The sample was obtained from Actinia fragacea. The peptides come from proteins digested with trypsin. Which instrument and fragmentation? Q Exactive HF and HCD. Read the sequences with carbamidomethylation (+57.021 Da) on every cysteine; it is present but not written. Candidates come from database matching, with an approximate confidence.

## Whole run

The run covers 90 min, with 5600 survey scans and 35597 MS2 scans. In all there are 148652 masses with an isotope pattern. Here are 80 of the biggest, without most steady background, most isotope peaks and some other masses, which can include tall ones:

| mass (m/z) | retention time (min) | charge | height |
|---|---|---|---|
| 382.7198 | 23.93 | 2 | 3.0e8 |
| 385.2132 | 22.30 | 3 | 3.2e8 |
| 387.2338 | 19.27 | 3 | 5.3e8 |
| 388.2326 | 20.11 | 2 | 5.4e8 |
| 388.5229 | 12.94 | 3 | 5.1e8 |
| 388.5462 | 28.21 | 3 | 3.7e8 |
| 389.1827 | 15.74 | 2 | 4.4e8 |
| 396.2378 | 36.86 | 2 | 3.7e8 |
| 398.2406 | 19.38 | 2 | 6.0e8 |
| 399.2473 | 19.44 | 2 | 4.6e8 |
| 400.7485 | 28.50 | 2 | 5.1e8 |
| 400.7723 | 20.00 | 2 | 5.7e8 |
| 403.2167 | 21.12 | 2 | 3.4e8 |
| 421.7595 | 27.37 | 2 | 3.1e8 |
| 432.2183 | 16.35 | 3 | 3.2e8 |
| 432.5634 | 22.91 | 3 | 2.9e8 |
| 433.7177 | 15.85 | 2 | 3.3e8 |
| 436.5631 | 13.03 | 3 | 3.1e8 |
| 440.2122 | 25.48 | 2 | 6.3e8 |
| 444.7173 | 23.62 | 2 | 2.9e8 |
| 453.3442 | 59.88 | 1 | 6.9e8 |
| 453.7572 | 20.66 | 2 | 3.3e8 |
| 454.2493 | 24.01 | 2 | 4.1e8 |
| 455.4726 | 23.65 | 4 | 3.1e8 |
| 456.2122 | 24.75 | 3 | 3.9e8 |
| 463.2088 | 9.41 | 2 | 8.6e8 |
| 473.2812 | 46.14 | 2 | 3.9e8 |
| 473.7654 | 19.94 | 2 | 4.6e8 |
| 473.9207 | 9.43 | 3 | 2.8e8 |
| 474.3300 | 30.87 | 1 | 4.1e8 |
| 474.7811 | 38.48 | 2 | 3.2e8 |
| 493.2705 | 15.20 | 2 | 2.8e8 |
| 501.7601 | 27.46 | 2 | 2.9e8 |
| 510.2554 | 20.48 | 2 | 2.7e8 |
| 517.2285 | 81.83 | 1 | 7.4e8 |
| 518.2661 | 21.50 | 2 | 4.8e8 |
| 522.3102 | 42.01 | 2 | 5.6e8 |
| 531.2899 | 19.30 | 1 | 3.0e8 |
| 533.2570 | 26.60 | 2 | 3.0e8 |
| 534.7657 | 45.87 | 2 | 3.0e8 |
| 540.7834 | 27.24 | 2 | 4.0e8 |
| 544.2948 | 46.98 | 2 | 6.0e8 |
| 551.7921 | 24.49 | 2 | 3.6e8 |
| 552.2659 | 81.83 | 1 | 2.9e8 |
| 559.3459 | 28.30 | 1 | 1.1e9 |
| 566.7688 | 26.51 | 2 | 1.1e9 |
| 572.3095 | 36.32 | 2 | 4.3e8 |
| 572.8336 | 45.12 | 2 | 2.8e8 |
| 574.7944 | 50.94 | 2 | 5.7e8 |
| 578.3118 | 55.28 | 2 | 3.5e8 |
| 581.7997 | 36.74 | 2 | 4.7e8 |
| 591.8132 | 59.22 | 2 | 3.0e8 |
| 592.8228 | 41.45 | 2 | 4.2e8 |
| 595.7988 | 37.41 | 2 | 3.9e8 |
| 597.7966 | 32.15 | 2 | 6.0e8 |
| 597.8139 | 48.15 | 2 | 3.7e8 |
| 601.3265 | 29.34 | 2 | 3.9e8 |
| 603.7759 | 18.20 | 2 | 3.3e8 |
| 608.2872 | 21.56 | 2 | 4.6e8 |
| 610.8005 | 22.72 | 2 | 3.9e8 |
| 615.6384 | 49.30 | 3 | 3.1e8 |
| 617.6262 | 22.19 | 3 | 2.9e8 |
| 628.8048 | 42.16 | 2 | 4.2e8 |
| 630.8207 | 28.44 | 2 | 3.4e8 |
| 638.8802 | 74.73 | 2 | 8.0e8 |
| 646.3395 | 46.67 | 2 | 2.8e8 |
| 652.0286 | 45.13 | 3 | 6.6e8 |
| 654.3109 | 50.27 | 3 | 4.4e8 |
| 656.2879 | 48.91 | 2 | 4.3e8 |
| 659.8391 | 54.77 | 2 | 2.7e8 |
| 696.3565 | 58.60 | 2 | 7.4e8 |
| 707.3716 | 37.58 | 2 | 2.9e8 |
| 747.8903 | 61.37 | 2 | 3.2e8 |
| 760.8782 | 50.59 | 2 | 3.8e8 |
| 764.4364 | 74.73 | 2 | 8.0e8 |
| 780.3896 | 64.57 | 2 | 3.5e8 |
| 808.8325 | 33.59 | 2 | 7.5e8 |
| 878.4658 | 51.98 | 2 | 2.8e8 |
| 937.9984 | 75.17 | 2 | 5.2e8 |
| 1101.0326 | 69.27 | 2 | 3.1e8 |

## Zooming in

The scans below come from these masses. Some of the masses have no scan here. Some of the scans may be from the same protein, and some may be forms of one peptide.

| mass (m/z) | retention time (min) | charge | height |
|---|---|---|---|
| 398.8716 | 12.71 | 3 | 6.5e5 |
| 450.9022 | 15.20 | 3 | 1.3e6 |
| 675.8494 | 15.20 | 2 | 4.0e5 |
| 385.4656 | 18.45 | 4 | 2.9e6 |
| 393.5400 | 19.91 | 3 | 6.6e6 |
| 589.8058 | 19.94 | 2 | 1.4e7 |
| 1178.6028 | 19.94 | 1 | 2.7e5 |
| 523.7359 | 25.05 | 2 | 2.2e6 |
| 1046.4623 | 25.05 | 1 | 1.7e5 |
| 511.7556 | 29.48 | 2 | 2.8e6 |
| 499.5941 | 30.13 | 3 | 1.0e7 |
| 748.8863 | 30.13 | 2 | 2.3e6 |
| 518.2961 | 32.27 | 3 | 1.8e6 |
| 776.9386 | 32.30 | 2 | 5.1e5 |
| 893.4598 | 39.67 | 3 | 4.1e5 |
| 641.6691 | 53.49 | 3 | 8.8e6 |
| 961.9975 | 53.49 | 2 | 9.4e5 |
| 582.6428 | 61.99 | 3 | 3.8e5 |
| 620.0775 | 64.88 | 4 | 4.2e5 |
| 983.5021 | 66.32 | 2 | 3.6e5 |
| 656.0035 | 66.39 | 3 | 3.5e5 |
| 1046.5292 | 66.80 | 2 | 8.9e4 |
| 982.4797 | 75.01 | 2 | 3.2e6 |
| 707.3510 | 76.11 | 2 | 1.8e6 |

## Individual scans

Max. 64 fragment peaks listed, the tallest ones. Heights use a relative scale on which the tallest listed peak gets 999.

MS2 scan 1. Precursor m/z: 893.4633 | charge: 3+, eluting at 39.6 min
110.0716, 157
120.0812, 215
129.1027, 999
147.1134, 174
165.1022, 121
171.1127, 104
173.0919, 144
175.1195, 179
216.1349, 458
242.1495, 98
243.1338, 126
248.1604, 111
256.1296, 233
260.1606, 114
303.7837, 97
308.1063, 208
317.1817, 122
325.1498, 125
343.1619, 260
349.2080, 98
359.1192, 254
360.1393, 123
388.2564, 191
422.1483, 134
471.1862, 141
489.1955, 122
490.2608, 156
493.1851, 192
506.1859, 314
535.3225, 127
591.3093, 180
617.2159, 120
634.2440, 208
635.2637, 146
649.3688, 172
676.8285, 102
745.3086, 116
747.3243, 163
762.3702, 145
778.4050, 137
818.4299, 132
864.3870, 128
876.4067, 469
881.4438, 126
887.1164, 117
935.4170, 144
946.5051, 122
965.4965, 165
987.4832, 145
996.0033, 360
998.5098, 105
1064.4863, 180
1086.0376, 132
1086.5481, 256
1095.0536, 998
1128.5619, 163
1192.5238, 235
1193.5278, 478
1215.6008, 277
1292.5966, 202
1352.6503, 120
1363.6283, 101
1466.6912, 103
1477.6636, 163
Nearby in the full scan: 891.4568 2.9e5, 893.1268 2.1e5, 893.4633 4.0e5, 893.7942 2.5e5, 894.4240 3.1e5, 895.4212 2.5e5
Ions assigned: 147.1134 is y1 +K | 248.1604 is y2 +T | 349.2080 is y3 +T | 591.3093 is y6 +GGQ | 818.4299 is y8 +NL | 965.4965 is y9 +F | 1128.5619 is y10 +Y | 1215.6008 is y11 +S | 1352.6503 is y12 +H | 676.8285 is y12++ | 1466.6912 is y13 +N | 996.0033 is y18++ | 1095.0536 is y20++ +PT | 173.0919 is b2 +AT | 987.4832 is b18++ | 129.1027 is y1-H2O | 1086.0376 is y20-H2O++ | 1086.5481 is y20-NH3++ | 256.1296 is b3-H2O | 343.1619 is b4-H2O | 490.2608 is b10-H2O++ | 887.1164 is precursor-H2O+++ | 317.1817 is internal TSK | 110.0716 is Imm-H | 120.0812 is Imm-F
Top hit: ATTSKPTPVNLTNHSYFNLGGQTTK with an M+1 precursor
Estimated confidence: secure, 99%

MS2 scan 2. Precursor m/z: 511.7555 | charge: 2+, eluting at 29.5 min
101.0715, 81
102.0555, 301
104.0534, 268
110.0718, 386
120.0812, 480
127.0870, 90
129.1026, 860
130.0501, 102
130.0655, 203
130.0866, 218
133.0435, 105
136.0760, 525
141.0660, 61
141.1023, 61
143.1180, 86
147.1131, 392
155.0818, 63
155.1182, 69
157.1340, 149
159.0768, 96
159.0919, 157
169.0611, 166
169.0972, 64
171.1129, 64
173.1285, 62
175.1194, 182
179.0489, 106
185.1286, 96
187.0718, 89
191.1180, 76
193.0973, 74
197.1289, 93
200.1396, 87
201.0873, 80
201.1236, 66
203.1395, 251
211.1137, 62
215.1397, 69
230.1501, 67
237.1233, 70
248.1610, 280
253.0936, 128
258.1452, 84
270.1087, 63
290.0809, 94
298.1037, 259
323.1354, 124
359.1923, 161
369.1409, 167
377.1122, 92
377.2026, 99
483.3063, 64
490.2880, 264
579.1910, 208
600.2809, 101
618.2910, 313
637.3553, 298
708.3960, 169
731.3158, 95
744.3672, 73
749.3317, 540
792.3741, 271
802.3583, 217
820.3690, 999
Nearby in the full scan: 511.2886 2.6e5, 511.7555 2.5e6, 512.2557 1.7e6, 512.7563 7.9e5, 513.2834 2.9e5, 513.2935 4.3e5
Ions assigned: 203.1395 is y2 +IA | 618.2910 is b5 | 749.3317 is b6 +M | 820.3690 is b7 +A | 185.1286 is y2-H2O | 600.2809 is b5-H2O | 731.3158 is b6-H2O | 802.3583 is b7-H2O | 792.3741 is a7 | 377.1122 is internal CES | 102.0555 is Imm-E | 104.0534 is Imm-M | 133.0435 is Imm-C(cam)
Top hit: KLCESMAIA
Estimated confidence: favoured, 65%

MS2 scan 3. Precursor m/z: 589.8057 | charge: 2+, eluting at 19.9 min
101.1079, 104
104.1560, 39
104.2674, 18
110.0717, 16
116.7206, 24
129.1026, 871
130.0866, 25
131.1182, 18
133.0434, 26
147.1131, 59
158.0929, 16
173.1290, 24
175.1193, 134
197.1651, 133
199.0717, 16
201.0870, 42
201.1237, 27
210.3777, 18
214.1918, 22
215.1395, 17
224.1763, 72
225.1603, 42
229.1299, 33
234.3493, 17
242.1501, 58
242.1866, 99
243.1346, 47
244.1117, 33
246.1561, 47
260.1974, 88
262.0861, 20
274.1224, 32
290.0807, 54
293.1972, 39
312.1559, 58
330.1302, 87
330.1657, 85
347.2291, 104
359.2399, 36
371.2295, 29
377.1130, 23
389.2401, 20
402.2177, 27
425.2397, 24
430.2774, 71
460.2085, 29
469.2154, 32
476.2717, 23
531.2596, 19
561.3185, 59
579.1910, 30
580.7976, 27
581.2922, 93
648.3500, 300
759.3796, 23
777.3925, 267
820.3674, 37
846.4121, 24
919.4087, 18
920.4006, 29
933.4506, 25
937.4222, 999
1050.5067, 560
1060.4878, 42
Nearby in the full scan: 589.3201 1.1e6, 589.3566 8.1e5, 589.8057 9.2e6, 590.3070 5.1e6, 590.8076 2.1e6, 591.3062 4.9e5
Ions assigned: 175.1193 is y1 +R | 246.1561 is y2 +A | 359.2399 is y3 +I | 430.2774 is y4 +A | 561.3185 is y5 +M | 648.3500 is y6 +S | 777.3925 is y7 +E | 937.4222 is y8 +C | 469.2154 is y8++ | 1050.5067 is y9 +L | 242.1866 is b2 +KL | 402.2177 is b3 +C | 531.2596 is b4 +E | 820.3674 is b7 +SMA | 933.4506 is b8 +I | 158.0929 is y1-NH3 | 229.1299 is y2-NH3 | 759.3796 is y7-H2O | 919.4087 is y8-H2O | 920.4006 is y8-NH3 | 460.2085 is y8-H2O++ | 224.1763 is b2-H2O | 225.1603 is b2-NH3 | 101.1079 is a1 | 214.1918 is a2 | 580.7976 is precursor-H2O++ | 581.2922 is precursor-NH3++ | 262.0861 is internal CE-CO | 274.1224 is internal LC | 290.0807 is internal CE | 377.1130 is internal CES | 133.0434 is Imm-C(cam)
Top hit: KLCESMAIAR
Estimated confidence: secure, 99%

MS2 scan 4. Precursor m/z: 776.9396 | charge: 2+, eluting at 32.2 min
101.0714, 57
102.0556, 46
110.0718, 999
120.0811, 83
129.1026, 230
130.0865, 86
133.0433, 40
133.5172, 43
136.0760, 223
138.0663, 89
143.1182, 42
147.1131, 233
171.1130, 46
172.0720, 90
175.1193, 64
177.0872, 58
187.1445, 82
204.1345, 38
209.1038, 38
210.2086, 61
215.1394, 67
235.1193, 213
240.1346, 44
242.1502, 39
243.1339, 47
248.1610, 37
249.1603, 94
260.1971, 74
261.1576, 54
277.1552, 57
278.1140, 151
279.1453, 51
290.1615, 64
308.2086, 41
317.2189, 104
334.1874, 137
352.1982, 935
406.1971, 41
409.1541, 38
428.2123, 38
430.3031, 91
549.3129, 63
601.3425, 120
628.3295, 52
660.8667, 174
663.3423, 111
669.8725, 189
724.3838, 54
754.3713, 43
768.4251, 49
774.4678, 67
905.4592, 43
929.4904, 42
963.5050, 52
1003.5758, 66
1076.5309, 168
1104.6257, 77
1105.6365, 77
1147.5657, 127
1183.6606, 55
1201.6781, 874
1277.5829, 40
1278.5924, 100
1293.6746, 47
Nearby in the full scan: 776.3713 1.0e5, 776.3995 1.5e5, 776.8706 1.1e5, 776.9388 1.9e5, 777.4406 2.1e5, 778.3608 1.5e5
Ions assigned: 147.1131 is y1 +K | 260.1971 is y2 +I | 317.2189 is y3 +G | 430.3031 is y4 +L | 774.4678 is y8 | 1003.5758 is y10 +TQ | 1104.6257 is y11 +T | 1201.6781 is y12 +P | 601.3425 is y12++ | 669.8725 is y13++ +H | 215.1394 is b2 +TL | 352.1982 is b3 +H | 1293.6746 is b13 | 129.1026 is y1-H2O | 130.0865 is y1-NH3 | 1183.6606 is y12-H2O | 660.8667 is y13-H2O++ | 334.1874 is b3-H2O | 187.1445 is a2 | 768.4251 is precursor-NH3++ | 143.1182 is internal LG-CO | 171.1130 is internal LG | 235.1193 is internal HP | 428.2123 is internal PTTQ | 101.0714 is Imm-Q | 110.0718 is Imm-H | 1105.6365 is y11 M+1
Top hit: TLHPTTQGTSVLGIK
Estimated confidence: secure, 99%

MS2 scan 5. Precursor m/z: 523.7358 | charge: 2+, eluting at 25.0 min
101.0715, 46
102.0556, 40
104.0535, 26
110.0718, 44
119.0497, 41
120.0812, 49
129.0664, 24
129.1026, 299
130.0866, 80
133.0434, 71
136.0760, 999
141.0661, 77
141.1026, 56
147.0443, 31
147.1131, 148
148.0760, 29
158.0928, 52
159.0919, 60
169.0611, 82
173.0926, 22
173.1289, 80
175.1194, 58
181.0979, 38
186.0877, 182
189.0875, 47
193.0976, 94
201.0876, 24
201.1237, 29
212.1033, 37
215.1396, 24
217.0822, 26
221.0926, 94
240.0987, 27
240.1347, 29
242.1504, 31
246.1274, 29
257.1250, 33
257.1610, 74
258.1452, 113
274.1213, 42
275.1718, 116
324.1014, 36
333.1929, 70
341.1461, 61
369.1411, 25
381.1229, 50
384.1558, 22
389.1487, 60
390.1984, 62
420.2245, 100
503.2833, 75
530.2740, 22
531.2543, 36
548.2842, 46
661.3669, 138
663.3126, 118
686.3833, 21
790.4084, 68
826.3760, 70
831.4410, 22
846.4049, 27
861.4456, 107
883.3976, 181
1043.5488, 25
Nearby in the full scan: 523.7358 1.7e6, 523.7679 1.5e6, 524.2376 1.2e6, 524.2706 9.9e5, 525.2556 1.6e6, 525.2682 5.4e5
Ions assigned: 147.1131 is y1 +K | 275.1718 is y2 +Q | 548.2842 is y4 +CL | 663.3126 is y5 +D | 826.3760 is y6 +Y | 883.3976 is y7 +G | 221.0926 is b2 +YG | 384.1558 is b3 +Y | 129.1026 is y1-H2O | 130.0866 is y1-NH3 | 257.1610 is y2-H2O | 258.1452 is y2-NH3 | 530.2740 is y4-H2O | 531.2543 is y4-NH3 | 193.0976 is a2 | 242.1504 is internal LQ | 246.1274 is internal CL-CO | 274.1213 is internal CL | 389.1487 is internal DCL | 101.0715 is Imm-Q | 133.0434 is Imm-C(cam) | 136.0760 is Imm-Y
Top hit: YGYDCLQK
Estimated confidence: secure, 99%
Another precursor seems to contribute: ANAELQSWK (2+, m/z 523.77): 186.0877 is b2 | 257.1250 is b3 | 333.1929 is y2 | 420.2245 is y3 | 661.3669 is y5 | 790.4084 is y6 | 861.4456 is y7

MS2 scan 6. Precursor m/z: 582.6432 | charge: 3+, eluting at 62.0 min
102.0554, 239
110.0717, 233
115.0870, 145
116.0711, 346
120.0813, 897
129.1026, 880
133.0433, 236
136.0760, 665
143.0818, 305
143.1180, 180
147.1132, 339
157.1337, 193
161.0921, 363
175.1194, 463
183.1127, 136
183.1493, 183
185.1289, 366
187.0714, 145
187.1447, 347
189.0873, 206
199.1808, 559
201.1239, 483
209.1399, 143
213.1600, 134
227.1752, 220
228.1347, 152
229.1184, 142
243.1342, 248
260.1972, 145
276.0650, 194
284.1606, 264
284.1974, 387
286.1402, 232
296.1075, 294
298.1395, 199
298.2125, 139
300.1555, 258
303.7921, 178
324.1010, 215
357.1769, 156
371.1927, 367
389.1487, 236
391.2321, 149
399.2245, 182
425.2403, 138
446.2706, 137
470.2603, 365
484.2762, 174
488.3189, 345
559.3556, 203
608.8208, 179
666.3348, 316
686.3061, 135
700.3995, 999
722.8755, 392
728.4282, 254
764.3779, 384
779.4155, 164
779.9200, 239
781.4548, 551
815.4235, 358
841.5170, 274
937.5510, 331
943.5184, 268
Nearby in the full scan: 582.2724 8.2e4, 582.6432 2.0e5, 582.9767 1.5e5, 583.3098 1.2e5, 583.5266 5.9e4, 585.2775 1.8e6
Ions assigned: 175.1194 is y1 +R | 488.3189 is y4 +ISI | 700.3995 is y6 +PD | 815.4235 is y7 +D | 943.5184 is y8 +K | 608.8208 is y10++ +CL | 666.3348 is y11++ +D | 722.8755 is y12++ +L | 779.4155 is y13++ +I | 189.0873 is b2 +ST | 284.1606 is b3-H2O | 161.0921 is a2 | 389.1487 is internal LDC | 133.0433 is Imm-C(cam) | 779.9200 is y13++ M+1
Top hit: STILDCLKDPDISIR
Estimated confidence: secure, 99%

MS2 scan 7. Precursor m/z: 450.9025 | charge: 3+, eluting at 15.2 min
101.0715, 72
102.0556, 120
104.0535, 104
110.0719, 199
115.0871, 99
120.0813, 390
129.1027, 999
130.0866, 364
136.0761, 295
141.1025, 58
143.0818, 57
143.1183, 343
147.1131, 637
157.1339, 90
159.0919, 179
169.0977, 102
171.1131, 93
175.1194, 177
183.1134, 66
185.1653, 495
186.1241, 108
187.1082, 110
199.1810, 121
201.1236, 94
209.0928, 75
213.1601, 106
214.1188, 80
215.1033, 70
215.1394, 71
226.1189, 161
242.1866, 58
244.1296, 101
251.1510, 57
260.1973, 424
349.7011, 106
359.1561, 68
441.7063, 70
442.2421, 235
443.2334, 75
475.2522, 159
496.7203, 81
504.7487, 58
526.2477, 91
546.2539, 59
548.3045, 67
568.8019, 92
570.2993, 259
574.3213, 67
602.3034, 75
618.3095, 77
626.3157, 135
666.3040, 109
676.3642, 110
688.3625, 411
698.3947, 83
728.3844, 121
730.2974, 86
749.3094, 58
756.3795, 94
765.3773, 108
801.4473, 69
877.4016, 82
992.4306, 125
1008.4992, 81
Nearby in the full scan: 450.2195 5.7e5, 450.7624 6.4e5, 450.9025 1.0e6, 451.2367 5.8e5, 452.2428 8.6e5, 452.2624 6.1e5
Ions assigned: 147.1131 is y1 +K | 260.1973 is y2 +I | 618.3095 is y5 +END | 765.3773 is y6 +F | 1008.4992 is y8 +DK | 504.7487 is y8++ | 568.8019 is y9++ +K | 626.3157 is y10++ +D | 215.1033 is b2 +VD | 546.2539 is b9++ | 129.1027 is y1-H2O | 130.0866 is y1-NH3 | 242.1866 is y2-H2O | 187.1082 is a2 | 359.1561 is internal DKD | 102.0556 is Imm-E | 120.0813 is Imm-F
Top hit: VDKDKFENDIK
Estimated confidence: secure, 99%

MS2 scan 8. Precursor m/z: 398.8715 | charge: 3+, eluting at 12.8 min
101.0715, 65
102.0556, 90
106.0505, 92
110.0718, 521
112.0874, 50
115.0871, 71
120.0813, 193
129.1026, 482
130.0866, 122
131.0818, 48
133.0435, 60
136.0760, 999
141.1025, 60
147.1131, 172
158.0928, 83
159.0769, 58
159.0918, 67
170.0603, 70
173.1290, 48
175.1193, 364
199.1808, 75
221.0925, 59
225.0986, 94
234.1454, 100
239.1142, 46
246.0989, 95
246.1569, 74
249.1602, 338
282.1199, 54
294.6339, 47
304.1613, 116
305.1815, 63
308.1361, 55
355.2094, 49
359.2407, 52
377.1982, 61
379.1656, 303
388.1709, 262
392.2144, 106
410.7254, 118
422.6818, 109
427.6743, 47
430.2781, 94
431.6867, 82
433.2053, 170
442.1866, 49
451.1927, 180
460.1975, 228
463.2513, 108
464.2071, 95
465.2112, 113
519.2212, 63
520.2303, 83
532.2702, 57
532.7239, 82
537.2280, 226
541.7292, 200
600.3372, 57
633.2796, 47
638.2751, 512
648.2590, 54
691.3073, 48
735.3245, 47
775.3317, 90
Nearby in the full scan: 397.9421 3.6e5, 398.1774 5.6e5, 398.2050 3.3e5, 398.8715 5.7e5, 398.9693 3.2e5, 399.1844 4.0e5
Compared with scan 3, this peptide measures about 16.00 Da heavier. Recurring here: scan 3's y1, y2, y3 and y4.
Ions assigned: 175.1193 is y1 +R | 246.1569 is y2 +A | 359.2407 is y3 +I | 430.2781 is y4 +A | 158.0928 is y1-NH3 | 102.0556 is Imm-E | 112.0874 is Imm-R-NH3 | 133.0435 is Imm-C(cam)
Top hit: KLCESM[Oxidation]AIAR
Estimated confidence: probable, 90%

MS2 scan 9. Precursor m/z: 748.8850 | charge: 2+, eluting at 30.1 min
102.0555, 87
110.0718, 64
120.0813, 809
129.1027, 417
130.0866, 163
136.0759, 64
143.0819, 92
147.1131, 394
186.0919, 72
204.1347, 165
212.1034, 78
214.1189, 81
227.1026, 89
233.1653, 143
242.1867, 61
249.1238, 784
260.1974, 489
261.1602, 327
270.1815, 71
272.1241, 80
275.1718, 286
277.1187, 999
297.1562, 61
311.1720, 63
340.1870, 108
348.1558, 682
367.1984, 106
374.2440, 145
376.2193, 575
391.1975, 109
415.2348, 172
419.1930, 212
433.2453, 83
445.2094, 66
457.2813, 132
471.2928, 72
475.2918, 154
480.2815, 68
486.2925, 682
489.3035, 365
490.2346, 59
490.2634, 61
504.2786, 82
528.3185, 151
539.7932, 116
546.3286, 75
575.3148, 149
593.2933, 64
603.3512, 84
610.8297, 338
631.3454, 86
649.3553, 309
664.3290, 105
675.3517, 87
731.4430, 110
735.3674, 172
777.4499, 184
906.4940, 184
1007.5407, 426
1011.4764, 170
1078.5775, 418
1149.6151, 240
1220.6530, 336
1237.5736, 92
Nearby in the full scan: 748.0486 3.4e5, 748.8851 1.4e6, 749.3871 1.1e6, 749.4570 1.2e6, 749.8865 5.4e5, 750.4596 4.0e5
Ions assigned: 147.1131 is y1 +K | 260.1974 is y2 +L | 486.2925 is y4 +PE | 649.3553 is y5 +Y | 777.4499 is y6 +K | 906.4940 is y7 +E | 1007.5407 is y8 +T | 504.2786 is y8++ | 1078.5775 is y9 +A | 539.7932 is y9++ | 1149.6151 is y10 +A | 575.3148 is y10++ | 1220.6530 is y11 +A | 610.8297 is y11++ | 675.3517 is y12++ +E | 277.1187 is b2 +FE | 348.1558 is b3 +A | 419.1930 is b4 +A | 490.2346 is b5 +A | 1011.4764 is b9 | 1237.5736 is b11 +PE | 129.1027 is y1-H2O | 130.0866 is y1-NH3 | 242.1867 is y2-H2O | 631.3454 is y5-H2O | 249.1238 is a2 | 391.1975 is a4 | 143.0819 is internal AA | 214.1189 is internal AAA | 227.1026 is internal PE | 272.1241 is internal EAA | 340.1870 is internal PEL | 102.0555 is Imm-E | 120.0813 is Imm-F | 136.0759 is Imm-Y
Top hit: FEAAATEKYPELK
Estimated confidence: secure, 99%

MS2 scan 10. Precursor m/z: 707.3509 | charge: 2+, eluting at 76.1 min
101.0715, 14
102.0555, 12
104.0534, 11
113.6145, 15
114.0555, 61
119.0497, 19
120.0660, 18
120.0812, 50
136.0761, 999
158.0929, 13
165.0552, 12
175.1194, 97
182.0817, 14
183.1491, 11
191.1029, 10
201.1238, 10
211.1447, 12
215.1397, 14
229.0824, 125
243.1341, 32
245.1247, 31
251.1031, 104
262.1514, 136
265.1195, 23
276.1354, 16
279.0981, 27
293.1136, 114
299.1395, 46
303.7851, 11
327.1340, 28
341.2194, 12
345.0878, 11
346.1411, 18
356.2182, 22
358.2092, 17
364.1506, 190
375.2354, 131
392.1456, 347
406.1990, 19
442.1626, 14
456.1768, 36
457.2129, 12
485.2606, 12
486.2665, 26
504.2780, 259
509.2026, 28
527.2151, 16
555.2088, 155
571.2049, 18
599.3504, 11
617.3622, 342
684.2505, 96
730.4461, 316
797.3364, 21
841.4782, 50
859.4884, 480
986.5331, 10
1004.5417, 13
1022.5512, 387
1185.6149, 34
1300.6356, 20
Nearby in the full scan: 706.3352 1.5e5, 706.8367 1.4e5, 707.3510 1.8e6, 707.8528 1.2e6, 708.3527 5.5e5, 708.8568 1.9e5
Ions assigned: 175.1194 is y1 +R | 262.1514 is y2 +S | 375.2354 is y3 +I | 504.2780 is y4 +E | 617.3622 is y5 +L | 730.4461 is y6 +I | 859.4884 is y7 +E | 1022.5512 is y8 +Y | 1185.6149 is y9 +Y | 1300.6356 is y10 +D | 114.0555 is b1 +[Acetyl]-A | 229.0824 is b2 +D | 392.1456 is b3 +Y | 555.2088 is b4 +Y | 684.2505 is b5 +E | 797.3364 is b6 +I | 158.0929 is y1-NH3 | 245.1247 is y2-NH3 | 358.2092 is y3-NH3 | 486.2665 is y4-H2O | 599.3504 is y5-H2O | 841.4782 is y7-H2O | 1004.5417 is y8-H2O | 364.1506 is a3 | 527.2151 is a4 | 201.1238 is internal IS | 215.1397 is internal EI-CO | 243.1341 is internal EI | 251.1031 is internal DY-CO | 265.1195 is internal YE-CO | 279.0981 is internal DY | 293.1136 is internal YE | 299.1395 is internal YY-CO | 327.1340 is internal YY | 356.2182 is internal EIL | 406.1990 is internal YEI | 442.1626 is internal DYY | 456.1768 is internal YYE | 485.2606 is internal EILE | 571.2049 is internal DYYE | 102.0555 is Imm-E | 136.0761 is Imm-Y
Top hit: [Acetyl]-ADYYEILEISR
Estimated confidence: secure, 99%

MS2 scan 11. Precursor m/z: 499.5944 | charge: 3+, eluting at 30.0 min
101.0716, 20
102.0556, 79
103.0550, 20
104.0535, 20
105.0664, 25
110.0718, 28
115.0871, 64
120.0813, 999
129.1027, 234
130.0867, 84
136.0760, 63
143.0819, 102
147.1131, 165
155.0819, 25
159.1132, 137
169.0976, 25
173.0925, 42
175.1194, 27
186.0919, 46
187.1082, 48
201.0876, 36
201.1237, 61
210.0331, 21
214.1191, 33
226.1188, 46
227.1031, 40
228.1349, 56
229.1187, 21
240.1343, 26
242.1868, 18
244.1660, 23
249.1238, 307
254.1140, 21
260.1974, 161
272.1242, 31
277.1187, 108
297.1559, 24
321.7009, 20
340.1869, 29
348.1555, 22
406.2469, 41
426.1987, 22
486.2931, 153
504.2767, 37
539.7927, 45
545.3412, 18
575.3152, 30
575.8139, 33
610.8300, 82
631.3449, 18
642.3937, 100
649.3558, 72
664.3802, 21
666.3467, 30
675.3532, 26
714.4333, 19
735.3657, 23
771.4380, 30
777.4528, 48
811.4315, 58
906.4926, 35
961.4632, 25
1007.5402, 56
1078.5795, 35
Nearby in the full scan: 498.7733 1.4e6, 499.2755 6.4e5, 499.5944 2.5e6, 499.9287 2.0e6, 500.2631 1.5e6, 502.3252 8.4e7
Same neutral mass as scan 9, at another charge and at about the same time. Shared peaks include scan 9's y7, y8, y8++, y9, y9++, y10++, y11++ and y12++.
Ions assigned: 147.1131 is y1 +K | 260.1974 is y2 +L | 486.2931 is y4 +PE | 649.3558 is y5 +Y | 777.4528 is y6 +K | 906.4926 is y7 +E | 1007.5402 is y8 +T | 504.2767 is y8++ | 1078.5795 is y9 +A | 539.7927 is y9++ | 575.3152 is y10++ +A | 610.8300 is y11++ +A | 675.3532 is y12++ +E | 277.1187 is b2 +FE | 348.1555 is b3 +A | 129.1027 is y1-H2O | 130.0867 is y1-NH3 | 242.1868 is y2-H2O | 631.3449 is y5-H2O | 666.3467 is y12-H2O++ | 249.1238 is a2 | 115.0871 is internal AA-CO | 143.0819 is internal AA | 155.0819 is internal AT-H2O | 173.0925 is internal AT | 201.0876 is internal EA | 214.1191 is internal AAA | 227.1031 is internal PE | 254.1140 is internal EAA-H2O | 272.1242 is internal EAA | 340.1869 is internal PEL | 102.0556 is Imm-E | 120.0813 is Imm-F | 136.0760 is Imm-Y | 575.8139 is y10++ M+1
Top hit: FEAAATEKYPELK
Estimated confidence: secure, 99%

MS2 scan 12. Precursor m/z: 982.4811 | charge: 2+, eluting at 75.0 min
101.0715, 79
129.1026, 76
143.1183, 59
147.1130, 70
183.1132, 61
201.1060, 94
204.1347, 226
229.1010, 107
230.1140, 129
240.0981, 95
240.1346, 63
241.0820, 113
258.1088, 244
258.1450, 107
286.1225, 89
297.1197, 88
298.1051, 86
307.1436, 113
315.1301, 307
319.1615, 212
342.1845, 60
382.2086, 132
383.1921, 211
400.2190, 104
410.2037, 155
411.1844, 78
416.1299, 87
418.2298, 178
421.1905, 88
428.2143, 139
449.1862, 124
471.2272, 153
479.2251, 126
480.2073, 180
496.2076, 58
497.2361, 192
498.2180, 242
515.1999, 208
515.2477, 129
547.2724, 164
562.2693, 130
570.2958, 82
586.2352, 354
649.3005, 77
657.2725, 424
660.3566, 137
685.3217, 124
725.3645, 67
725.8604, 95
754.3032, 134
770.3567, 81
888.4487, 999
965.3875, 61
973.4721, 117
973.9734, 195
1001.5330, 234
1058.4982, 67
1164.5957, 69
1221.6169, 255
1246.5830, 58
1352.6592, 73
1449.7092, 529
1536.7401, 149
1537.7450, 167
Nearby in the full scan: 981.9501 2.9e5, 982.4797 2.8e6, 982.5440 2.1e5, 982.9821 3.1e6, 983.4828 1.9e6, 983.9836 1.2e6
Ions assigned: 147.1130 is y1 +K | 204.1347 is y2 +G | 319.1615 is y3 +D | 418.2298 is y4 +V | 547.2724 is y5 +E | 660.3566 is y6 +L | 888.4487 is y8 +PM | 1001.5330 is y9 +L | 1164.5957 is y10 +Y | 1221.6169 is y11 +G | 1352.6592 is y12 +M | 1449.7092 is y13 +P | 725.3645 is y13++ | 1536.7401 is y14 +S | 258.1088 is b2 +QE | 315.1301 is b3 +G | 428.2143 is b4 +L | 515.2477 is b5 +S | 129.1026 is y1-H2O | 400.2190 is y4-H2O | 240.0981 is b2-H2O | 241.0820 is b2-NH3 | 297.1197 is b3-H2O | 298.1051 is b3-NH3 | 410.2037 is b4-H2O | 411.1844 is b4-NH3 | 497.2361 is b5-H2O | 498.2180 is b5-NH3 | 1058.4982 is b10-H2O | 101.0715 is a1 | 230.1140 is a2 | 973.4721 is precursor-H2O++ | 973.9734 is precursor-NH3++ | 201.1060 is internal PM-CO | 229.1010 is internal PM | 240.1346 is internal GLS-H2O | 258.1450 is internal GLS | 286.1225 is internal PMG | 342.1845 is internal LPM | 449.1862 is internal PMGY | 471.2272 is internal PMLE | 562.2693 is internal PMGYL | 570.2958 is internal PMLEV | 685.3217 is internal PMLEVD | 725.8604 is y13++ M+1 | 1537.7450 is y14 M+1
Top hit: QEGLSPMGYLPMLEVDGK
Estimated confidence: secure, 99%

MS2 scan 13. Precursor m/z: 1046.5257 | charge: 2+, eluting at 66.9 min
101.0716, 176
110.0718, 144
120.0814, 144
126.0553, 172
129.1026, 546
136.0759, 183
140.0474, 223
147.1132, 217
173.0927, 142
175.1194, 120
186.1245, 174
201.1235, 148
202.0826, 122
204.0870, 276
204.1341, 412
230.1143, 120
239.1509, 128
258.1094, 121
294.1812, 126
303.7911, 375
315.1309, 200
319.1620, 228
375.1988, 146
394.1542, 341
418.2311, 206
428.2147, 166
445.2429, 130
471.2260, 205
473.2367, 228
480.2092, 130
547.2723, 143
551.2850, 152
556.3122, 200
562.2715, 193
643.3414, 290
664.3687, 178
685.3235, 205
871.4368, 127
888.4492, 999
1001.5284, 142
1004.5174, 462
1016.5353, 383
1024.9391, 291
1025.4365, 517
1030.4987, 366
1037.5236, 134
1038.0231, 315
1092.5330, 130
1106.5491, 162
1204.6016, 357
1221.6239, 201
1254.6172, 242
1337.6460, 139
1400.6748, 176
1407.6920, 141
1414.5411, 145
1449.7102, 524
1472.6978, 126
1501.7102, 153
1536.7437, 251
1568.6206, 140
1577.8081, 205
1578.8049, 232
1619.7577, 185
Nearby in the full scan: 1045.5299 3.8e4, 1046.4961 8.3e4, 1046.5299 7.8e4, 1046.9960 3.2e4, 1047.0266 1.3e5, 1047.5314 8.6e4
Compared with scan 12, the neutral mass is about 128.09 Da heavier. The peaks in common include scan 12's y3, y4, y5, y8, y9, y11, y13 and y14. Shifted by that mass: that scan's b4 to 556.3122 (b5 here), b5 to 643.3414 (b6 here).
Ions assigned: 147.1132 is y1 +K | 204.1341 is y2 +G | 319.1620 is y3 +D | 418.2311 is y4 +V | 547.2723 is y5 +E | 888.4492 is y8 +PML | 1001.5284 is y9 +L | 1221.6239 is y11 +GY | 1449.7102 is y13 +PM | 1536.7437 is y14 +S | 556.3122 is b5 | 643.3414 is b6 +S | 871.4368 is b8 +PM | 1204.6016 is b11 +GYL | 129.1026 is y1-H2O | 186.1245 is y2-H2O | 239.1509 is b2-H2O | 1037.5236 is precursor-H2O++ | 1038.0231 is precursor-NH3++ | 315.1309 is internal QEG | 428.2147 is internal QEGL | 471.2260 is internal PMLE | 562.2715 is internal PMGYL | 685.3235 is internal PMLEVD | 101.0716 is Imm-Q | 136.0759 is Imm-Y
Top hit: KQEGLSPMGYLPMLEVDGK
Estimated confidence: secure, 99%

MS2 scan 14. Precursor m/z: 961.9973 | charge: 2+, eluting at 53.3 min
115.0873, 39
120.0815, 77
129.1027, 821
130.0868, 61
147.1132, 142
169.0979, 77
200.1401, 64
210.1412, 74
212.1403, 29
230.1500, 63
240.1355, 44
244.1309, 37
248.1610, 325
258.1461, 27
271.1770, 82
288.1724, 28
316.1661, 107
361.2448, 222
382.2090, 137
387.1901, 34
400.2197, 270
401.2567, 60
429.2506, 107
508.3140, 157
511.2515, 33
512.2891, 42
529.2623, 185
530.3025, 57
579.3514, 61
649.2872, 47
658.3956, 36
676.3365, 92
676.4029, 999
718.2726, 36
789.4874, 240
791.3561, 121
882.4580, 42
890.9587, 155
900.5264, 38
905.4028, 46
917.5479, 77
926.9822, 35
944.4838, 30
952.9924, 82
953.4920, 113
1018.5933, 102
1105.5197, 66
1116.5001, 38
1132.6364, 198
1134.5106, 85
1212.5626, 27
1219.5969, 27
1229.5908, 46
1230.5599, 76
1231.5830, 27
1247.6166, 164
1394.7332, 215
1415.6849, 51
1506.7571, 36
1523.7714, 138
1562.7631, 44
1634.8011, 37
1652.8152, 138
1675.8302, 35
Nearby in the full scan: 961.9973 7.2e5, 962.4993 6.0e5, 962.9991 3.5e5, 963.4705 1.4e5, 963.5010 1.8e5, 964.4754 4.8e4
Ions assigned: 147.1132 is y1 +K | 248.1610 is y2 +T | 361.2448 is y3 +L | 508.3140 is y4 +F | 579.3514 is y5 +A | 676.4029 is y6 +P | 789.4874 is y7 +L | 917.5479 is y8 +Q | 1018.5933 is y9 +T | 1132.6364 is y10 +N | 1394.7332 is y12 +FD | 1523.7714 is y13 +E | 1652.8152 is y14 +E | 890.9587 is y15++ +K | 271.1770 is b3 +AAK | 400.2197 is b4 +E | 529.2623 is b5 +E | 676.3365 is b6 +F | 791.3561 is b7 +D | 905.4028 is b8 +N | 1134.5106 is b10 +TQ | 1415.6849 is b13 +LPA | 1562.7631 is b14 +F | 1675.8302 is b15 +L | 129.1027 is y1-H2O | 130.0868 is y1-NH3 | 230.1500 is y2-H2O | 658.3956 is y6-H2O | 900.5264 is y8-NH3 | 1506.7571 is y13-NH3 | 1634.8011 is y14-H2O | 382.2090 is b4-H2O | 511.2515 is b5-H2O | 1116.5001 is b10-H2O | 1229.5908 is b11-H2O | 1230.5599 is b11-NH3 | 115.0873 is a2 | 952.9924 is precursor-H2O++ | 953.4920 is precursor-NH3++ | 169.0979 is internal PA | 200.1401 is internal AK | 240.1355 is internal KE-H2O | 258.1461 is internal KE | 316.1661 is internal PAF | 387.1901 is internal KEE | 429.2506 is internal LPAF | 120.0815 is Imm-F
Top hit: AAKEEFDNTQLPAFLTK
Estimated confidence: secure, 99%

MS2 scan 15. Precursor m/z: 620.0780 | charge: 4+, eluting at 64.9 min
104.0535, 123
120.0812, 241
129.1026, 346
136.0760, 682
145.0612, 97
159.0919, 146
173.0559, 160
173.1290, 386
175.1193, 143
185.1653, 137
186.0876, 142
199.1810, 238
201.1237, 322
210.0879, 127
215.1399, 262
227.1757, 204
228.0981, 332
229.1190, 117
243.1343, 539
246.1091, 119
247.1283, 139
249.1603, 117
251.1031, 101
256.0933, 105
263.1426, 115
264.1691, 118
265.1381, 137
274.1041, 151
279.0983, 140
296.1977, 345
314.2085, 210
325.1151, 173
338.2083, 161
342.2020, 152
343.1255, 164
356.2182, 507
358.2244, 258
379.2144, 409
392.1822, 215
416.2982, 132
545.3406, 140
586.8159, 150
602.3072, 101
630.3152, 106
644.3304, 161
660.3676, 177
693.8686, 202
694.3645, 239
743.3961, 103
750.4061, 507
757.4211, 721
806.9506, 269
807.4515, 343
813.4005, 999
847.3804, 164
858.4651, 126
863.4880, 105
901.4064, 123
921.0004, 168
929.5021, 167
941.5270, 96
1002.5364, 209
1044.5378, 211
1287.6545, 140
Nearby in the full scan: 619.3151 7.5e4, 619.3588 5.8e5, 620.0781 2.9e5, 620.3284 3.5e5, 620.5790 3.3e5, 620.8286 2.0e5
Ions assigned: 416.2982 is y3 +IRK | 545.3406 is y4 +E | 660.3676 is y5 +D | 757.4211 is y6 +P | 379.2144 is y6++ | 858.4651 is y7 +T | 929.5021 is y8 +A | 1044.5378 is y9 +D | 586.8159 is y10++ +K | 1287.6545 is y11 +D | 644.3304 is y11++ | 693.8686 is y12++ +V | 750.4061 is y13++ +L | 806.9506 is y14++ +L | 863.4880 is y15++ +I | 921.0004 is y16++ +D | 1002.5364 is y17++ +Y | 173.0559 is b2 +DG | 274.1041 is b3 +T | 129.1026 is y1-H2O | 264.1691 is y4-H2O++ | 256.0933 is b3-H2O | 343.1255 is b4-H2O | 847.3804 is b8-H2O | 145.0612 is a2 | 246.1091 is a3 | 342.2020 is internal DIL | 392.1822 is internal LYD | 136.0760 is Imm-Y | 694.3645 is y12++ M+1 | 807.4515 is y14++ M+1
Top hit: DGTSLYDILLVDKDATPDEIRK
Estimated confidence: secure, 99%

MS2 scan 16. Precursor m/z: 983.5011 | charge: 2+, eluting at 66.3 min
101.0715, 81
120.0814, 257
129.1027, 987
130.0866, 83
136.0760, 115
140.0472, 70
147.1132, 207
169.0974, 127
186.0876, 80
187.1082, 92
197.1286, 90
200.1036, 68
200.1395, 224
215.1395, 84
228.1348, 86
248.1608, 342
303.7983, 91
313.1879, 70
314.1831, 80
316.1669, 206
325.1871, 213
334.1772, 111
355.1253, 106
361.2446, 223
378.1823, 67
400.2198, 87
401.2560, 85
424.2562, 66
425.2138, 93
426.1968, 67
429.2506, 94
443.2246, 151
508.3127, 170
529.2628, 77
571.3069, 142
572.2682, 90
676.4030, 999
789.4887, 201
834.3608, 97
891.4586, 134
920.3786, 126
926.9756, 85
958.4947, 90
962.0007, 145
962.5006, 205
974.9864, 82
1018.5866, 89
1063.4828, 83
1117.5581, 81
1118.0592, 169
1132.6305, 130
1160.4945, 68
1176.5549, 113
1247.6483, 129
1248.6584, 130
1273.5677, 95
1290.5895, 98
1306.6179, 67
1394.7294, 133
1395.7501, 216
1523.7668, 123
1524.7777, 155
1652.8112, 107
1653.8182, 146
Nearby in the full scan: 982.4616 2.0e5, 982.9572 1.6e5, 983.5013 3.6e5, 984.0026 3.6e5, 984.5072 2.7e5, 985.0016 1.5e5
Compared with scan 14, the neutral mass is about 43.01 Da heavier. The peaks in common include scan 14's y4, y6, y7, y9, y10, y12, y13 and y14. Moved by the same mass: scan 14's b3 to 314.1831, b4 to 443.2246, b5 to 572.2682, b7 to 834.3608.
Ions assigned: 147.1132 is y1 +K | 248.1608 is y2 +T | 361.2446 is y3 +L | 508.3127 is y4 +F | 676.4030 is y6 +PA | 789.4887 is y7 +L | 1018.5866 is y9 +TQ | 1132.6305 is y10 +N | 1247.6483 is y11 +D | 1394.7294 is y12 +F | 1523.7668 is y13 +E | 1652.8112 is y14 +E | 186.0876 is b2 +[Carbamyl]-AA | 314.1831 is b3 +K | 443.2246 is b4 +E | 572.2682 is b5 +E | 834.3608 is b7 +FD | 1290.5895 is b11 | 129.1027 is y1-H2O | 130.0866 is y1-NH3 | 425.2138 is b4-H2O | 426.1968 is b4-NH3 | 1160.4945 is b10-NH3 | 1273.5677 is b11-NH3 | 974.9864 is precursor-NH3++ | 169.0974 is internal PA | 197.1286 is internal LT-H2O | 200.1395 is internal AK | 215.1395 is internal LT | 316.1669 is internal PAF | 429.2506 is internal LPAF | 101.0715 is Imm-Q | 120.0814 is Imm-F | 1248.6584 is y11 M+1 | 1524.7777 is y13 M+1 | 1653.8182 is y14 M+1
Top hit: [Carbamyl]-AAKEEFDNTQLPAFLTK
Estimated confidence: probable, 85%

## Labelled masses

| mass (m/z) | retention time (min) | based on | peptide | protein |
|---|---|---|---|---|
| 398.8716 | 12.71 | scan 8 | KLCESM[Oxidation]AIAR | Uncharacterized protein LOC116290139 (A0A6P8H980) |
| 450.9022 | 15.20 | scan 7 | VDKDKFENDIK | Transcobalamin-2-like (A0A6P8HXQ5) |
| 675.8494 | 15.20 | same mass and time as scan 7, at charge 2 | VDKDKFENDIK | Transcobalamin-2-like (A0A6P8HXQ5) |
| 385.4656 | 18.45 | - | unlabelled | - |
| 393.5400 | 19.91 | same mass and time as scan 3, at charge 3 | KLCESMAIAR | Uncharacterized protein LOC116290139 (A0A6P8H980) |
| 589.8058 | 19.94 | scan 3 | KLCESMAIAR | Uncharacterized protein LOC116290139 (A0A6P8H980) |
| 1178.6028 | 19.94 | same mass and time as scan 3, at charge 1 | KLCESMAIAR | Uncharacterized protein LOC116290139 (A0A6P8H980) |
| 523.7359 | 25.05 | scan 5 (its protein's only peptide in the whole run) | YGYDCLQK | Fibropellin-1-like isoform X1 (A0A6P8IN81) (rests on one peptide) |
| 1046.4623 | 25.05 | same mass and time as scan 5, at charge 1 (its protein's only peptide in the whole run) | YGYDCLQK | Fibropellin-1-like isoform X1 (A0A6P8IN81) (rests on one peptide) |
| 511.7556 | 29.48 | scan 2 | KLCESMAIA (uncertain) | Uncharacterized protein LOC116290139 (A0A6P8H980), if the peptide is right |
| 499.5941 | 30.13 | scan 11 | FEAAATEKYPELK | Uncharacterized protein LOC116290139 (A0A6P8H980) |
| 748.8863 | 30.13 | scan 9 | FEAAATEKYPELK | Uncharacterized protein LOC116290139 (A0A6P8H980) |
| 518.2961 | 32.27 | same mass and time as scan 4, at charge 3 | TLHPTTQGTSVLGIK | Proteasome subunit beta (A0A6P8J431) |
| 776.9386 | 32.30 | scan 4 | TLHPTTQGTSVLGIK | Proteasome subunit beta (A0A6P8J431) |
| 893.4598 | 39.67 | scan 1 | ATTSKPTPVNLTNHSYFNLGGQTTK with an M+1 precursor | Aldose 1-epimerase (A0A6P8I8F7) |
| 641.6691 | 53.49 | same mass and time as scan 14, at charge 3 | AAKEEFDNTQLPAFLTK | Uncharacterized protein LOC116290139 (A0A6P8H980) |
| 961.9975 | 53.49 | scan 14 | AAKEEFDNTQLPAFLTK | Uncharacterized protein LOC116290139 (A0A6P8H980) |
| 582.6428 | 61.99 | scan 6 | STILDCLKDPDISIR | AP-1 complex subunit gamma (A0A6P8HHK9) |
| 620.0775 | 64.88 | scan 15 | DGTSLYDILLVDKDATPDEIRK | DnaJ homolog subfamily C member 5-like isoform X1 (A0A6P8I8F0) |
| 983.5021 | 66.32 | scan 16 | [Carbamyl]-AAKEEFDNTQLPAFLTK | Uncharacterized protein LOC116290139 (A0A6P8H980) |
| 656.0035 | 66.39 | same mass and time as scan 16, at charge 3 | [Carbamyl]-AAKEEFDNTQLPAFLTK | Uncharacterized protein LOC116290139 (A0A6P8H980) |
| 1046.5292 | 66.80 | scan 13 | KQEGLSPMGYLPMLEVDGK | Uncharacterized protein LOC116290139 (A0A6P8H980) |
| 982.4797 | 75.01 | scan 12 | QEGLSPMGYLPMLEVDGK | Uncharacterized protein LOC116290139 (A0A6P8H980) |
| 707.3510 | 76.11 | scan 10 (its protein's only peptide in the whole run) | [Acetyl]-ADYYEILEISR | DnaJ homolog subfamily B member 6-like (A0A6P8H7F0) (rests on one peptide) |

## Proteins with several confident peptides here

- Scans 3, 8, 9, 11, 12, 13, 14 and 16: 5 peptides of Uncharacterized protein LOC116290139 (LOC116290139, A0A6P8H980, Actinia tenebrosa). These scans cover residues 269-297, 344-360 and 394-406 of its 430 residues. Scan 2 may belong here too.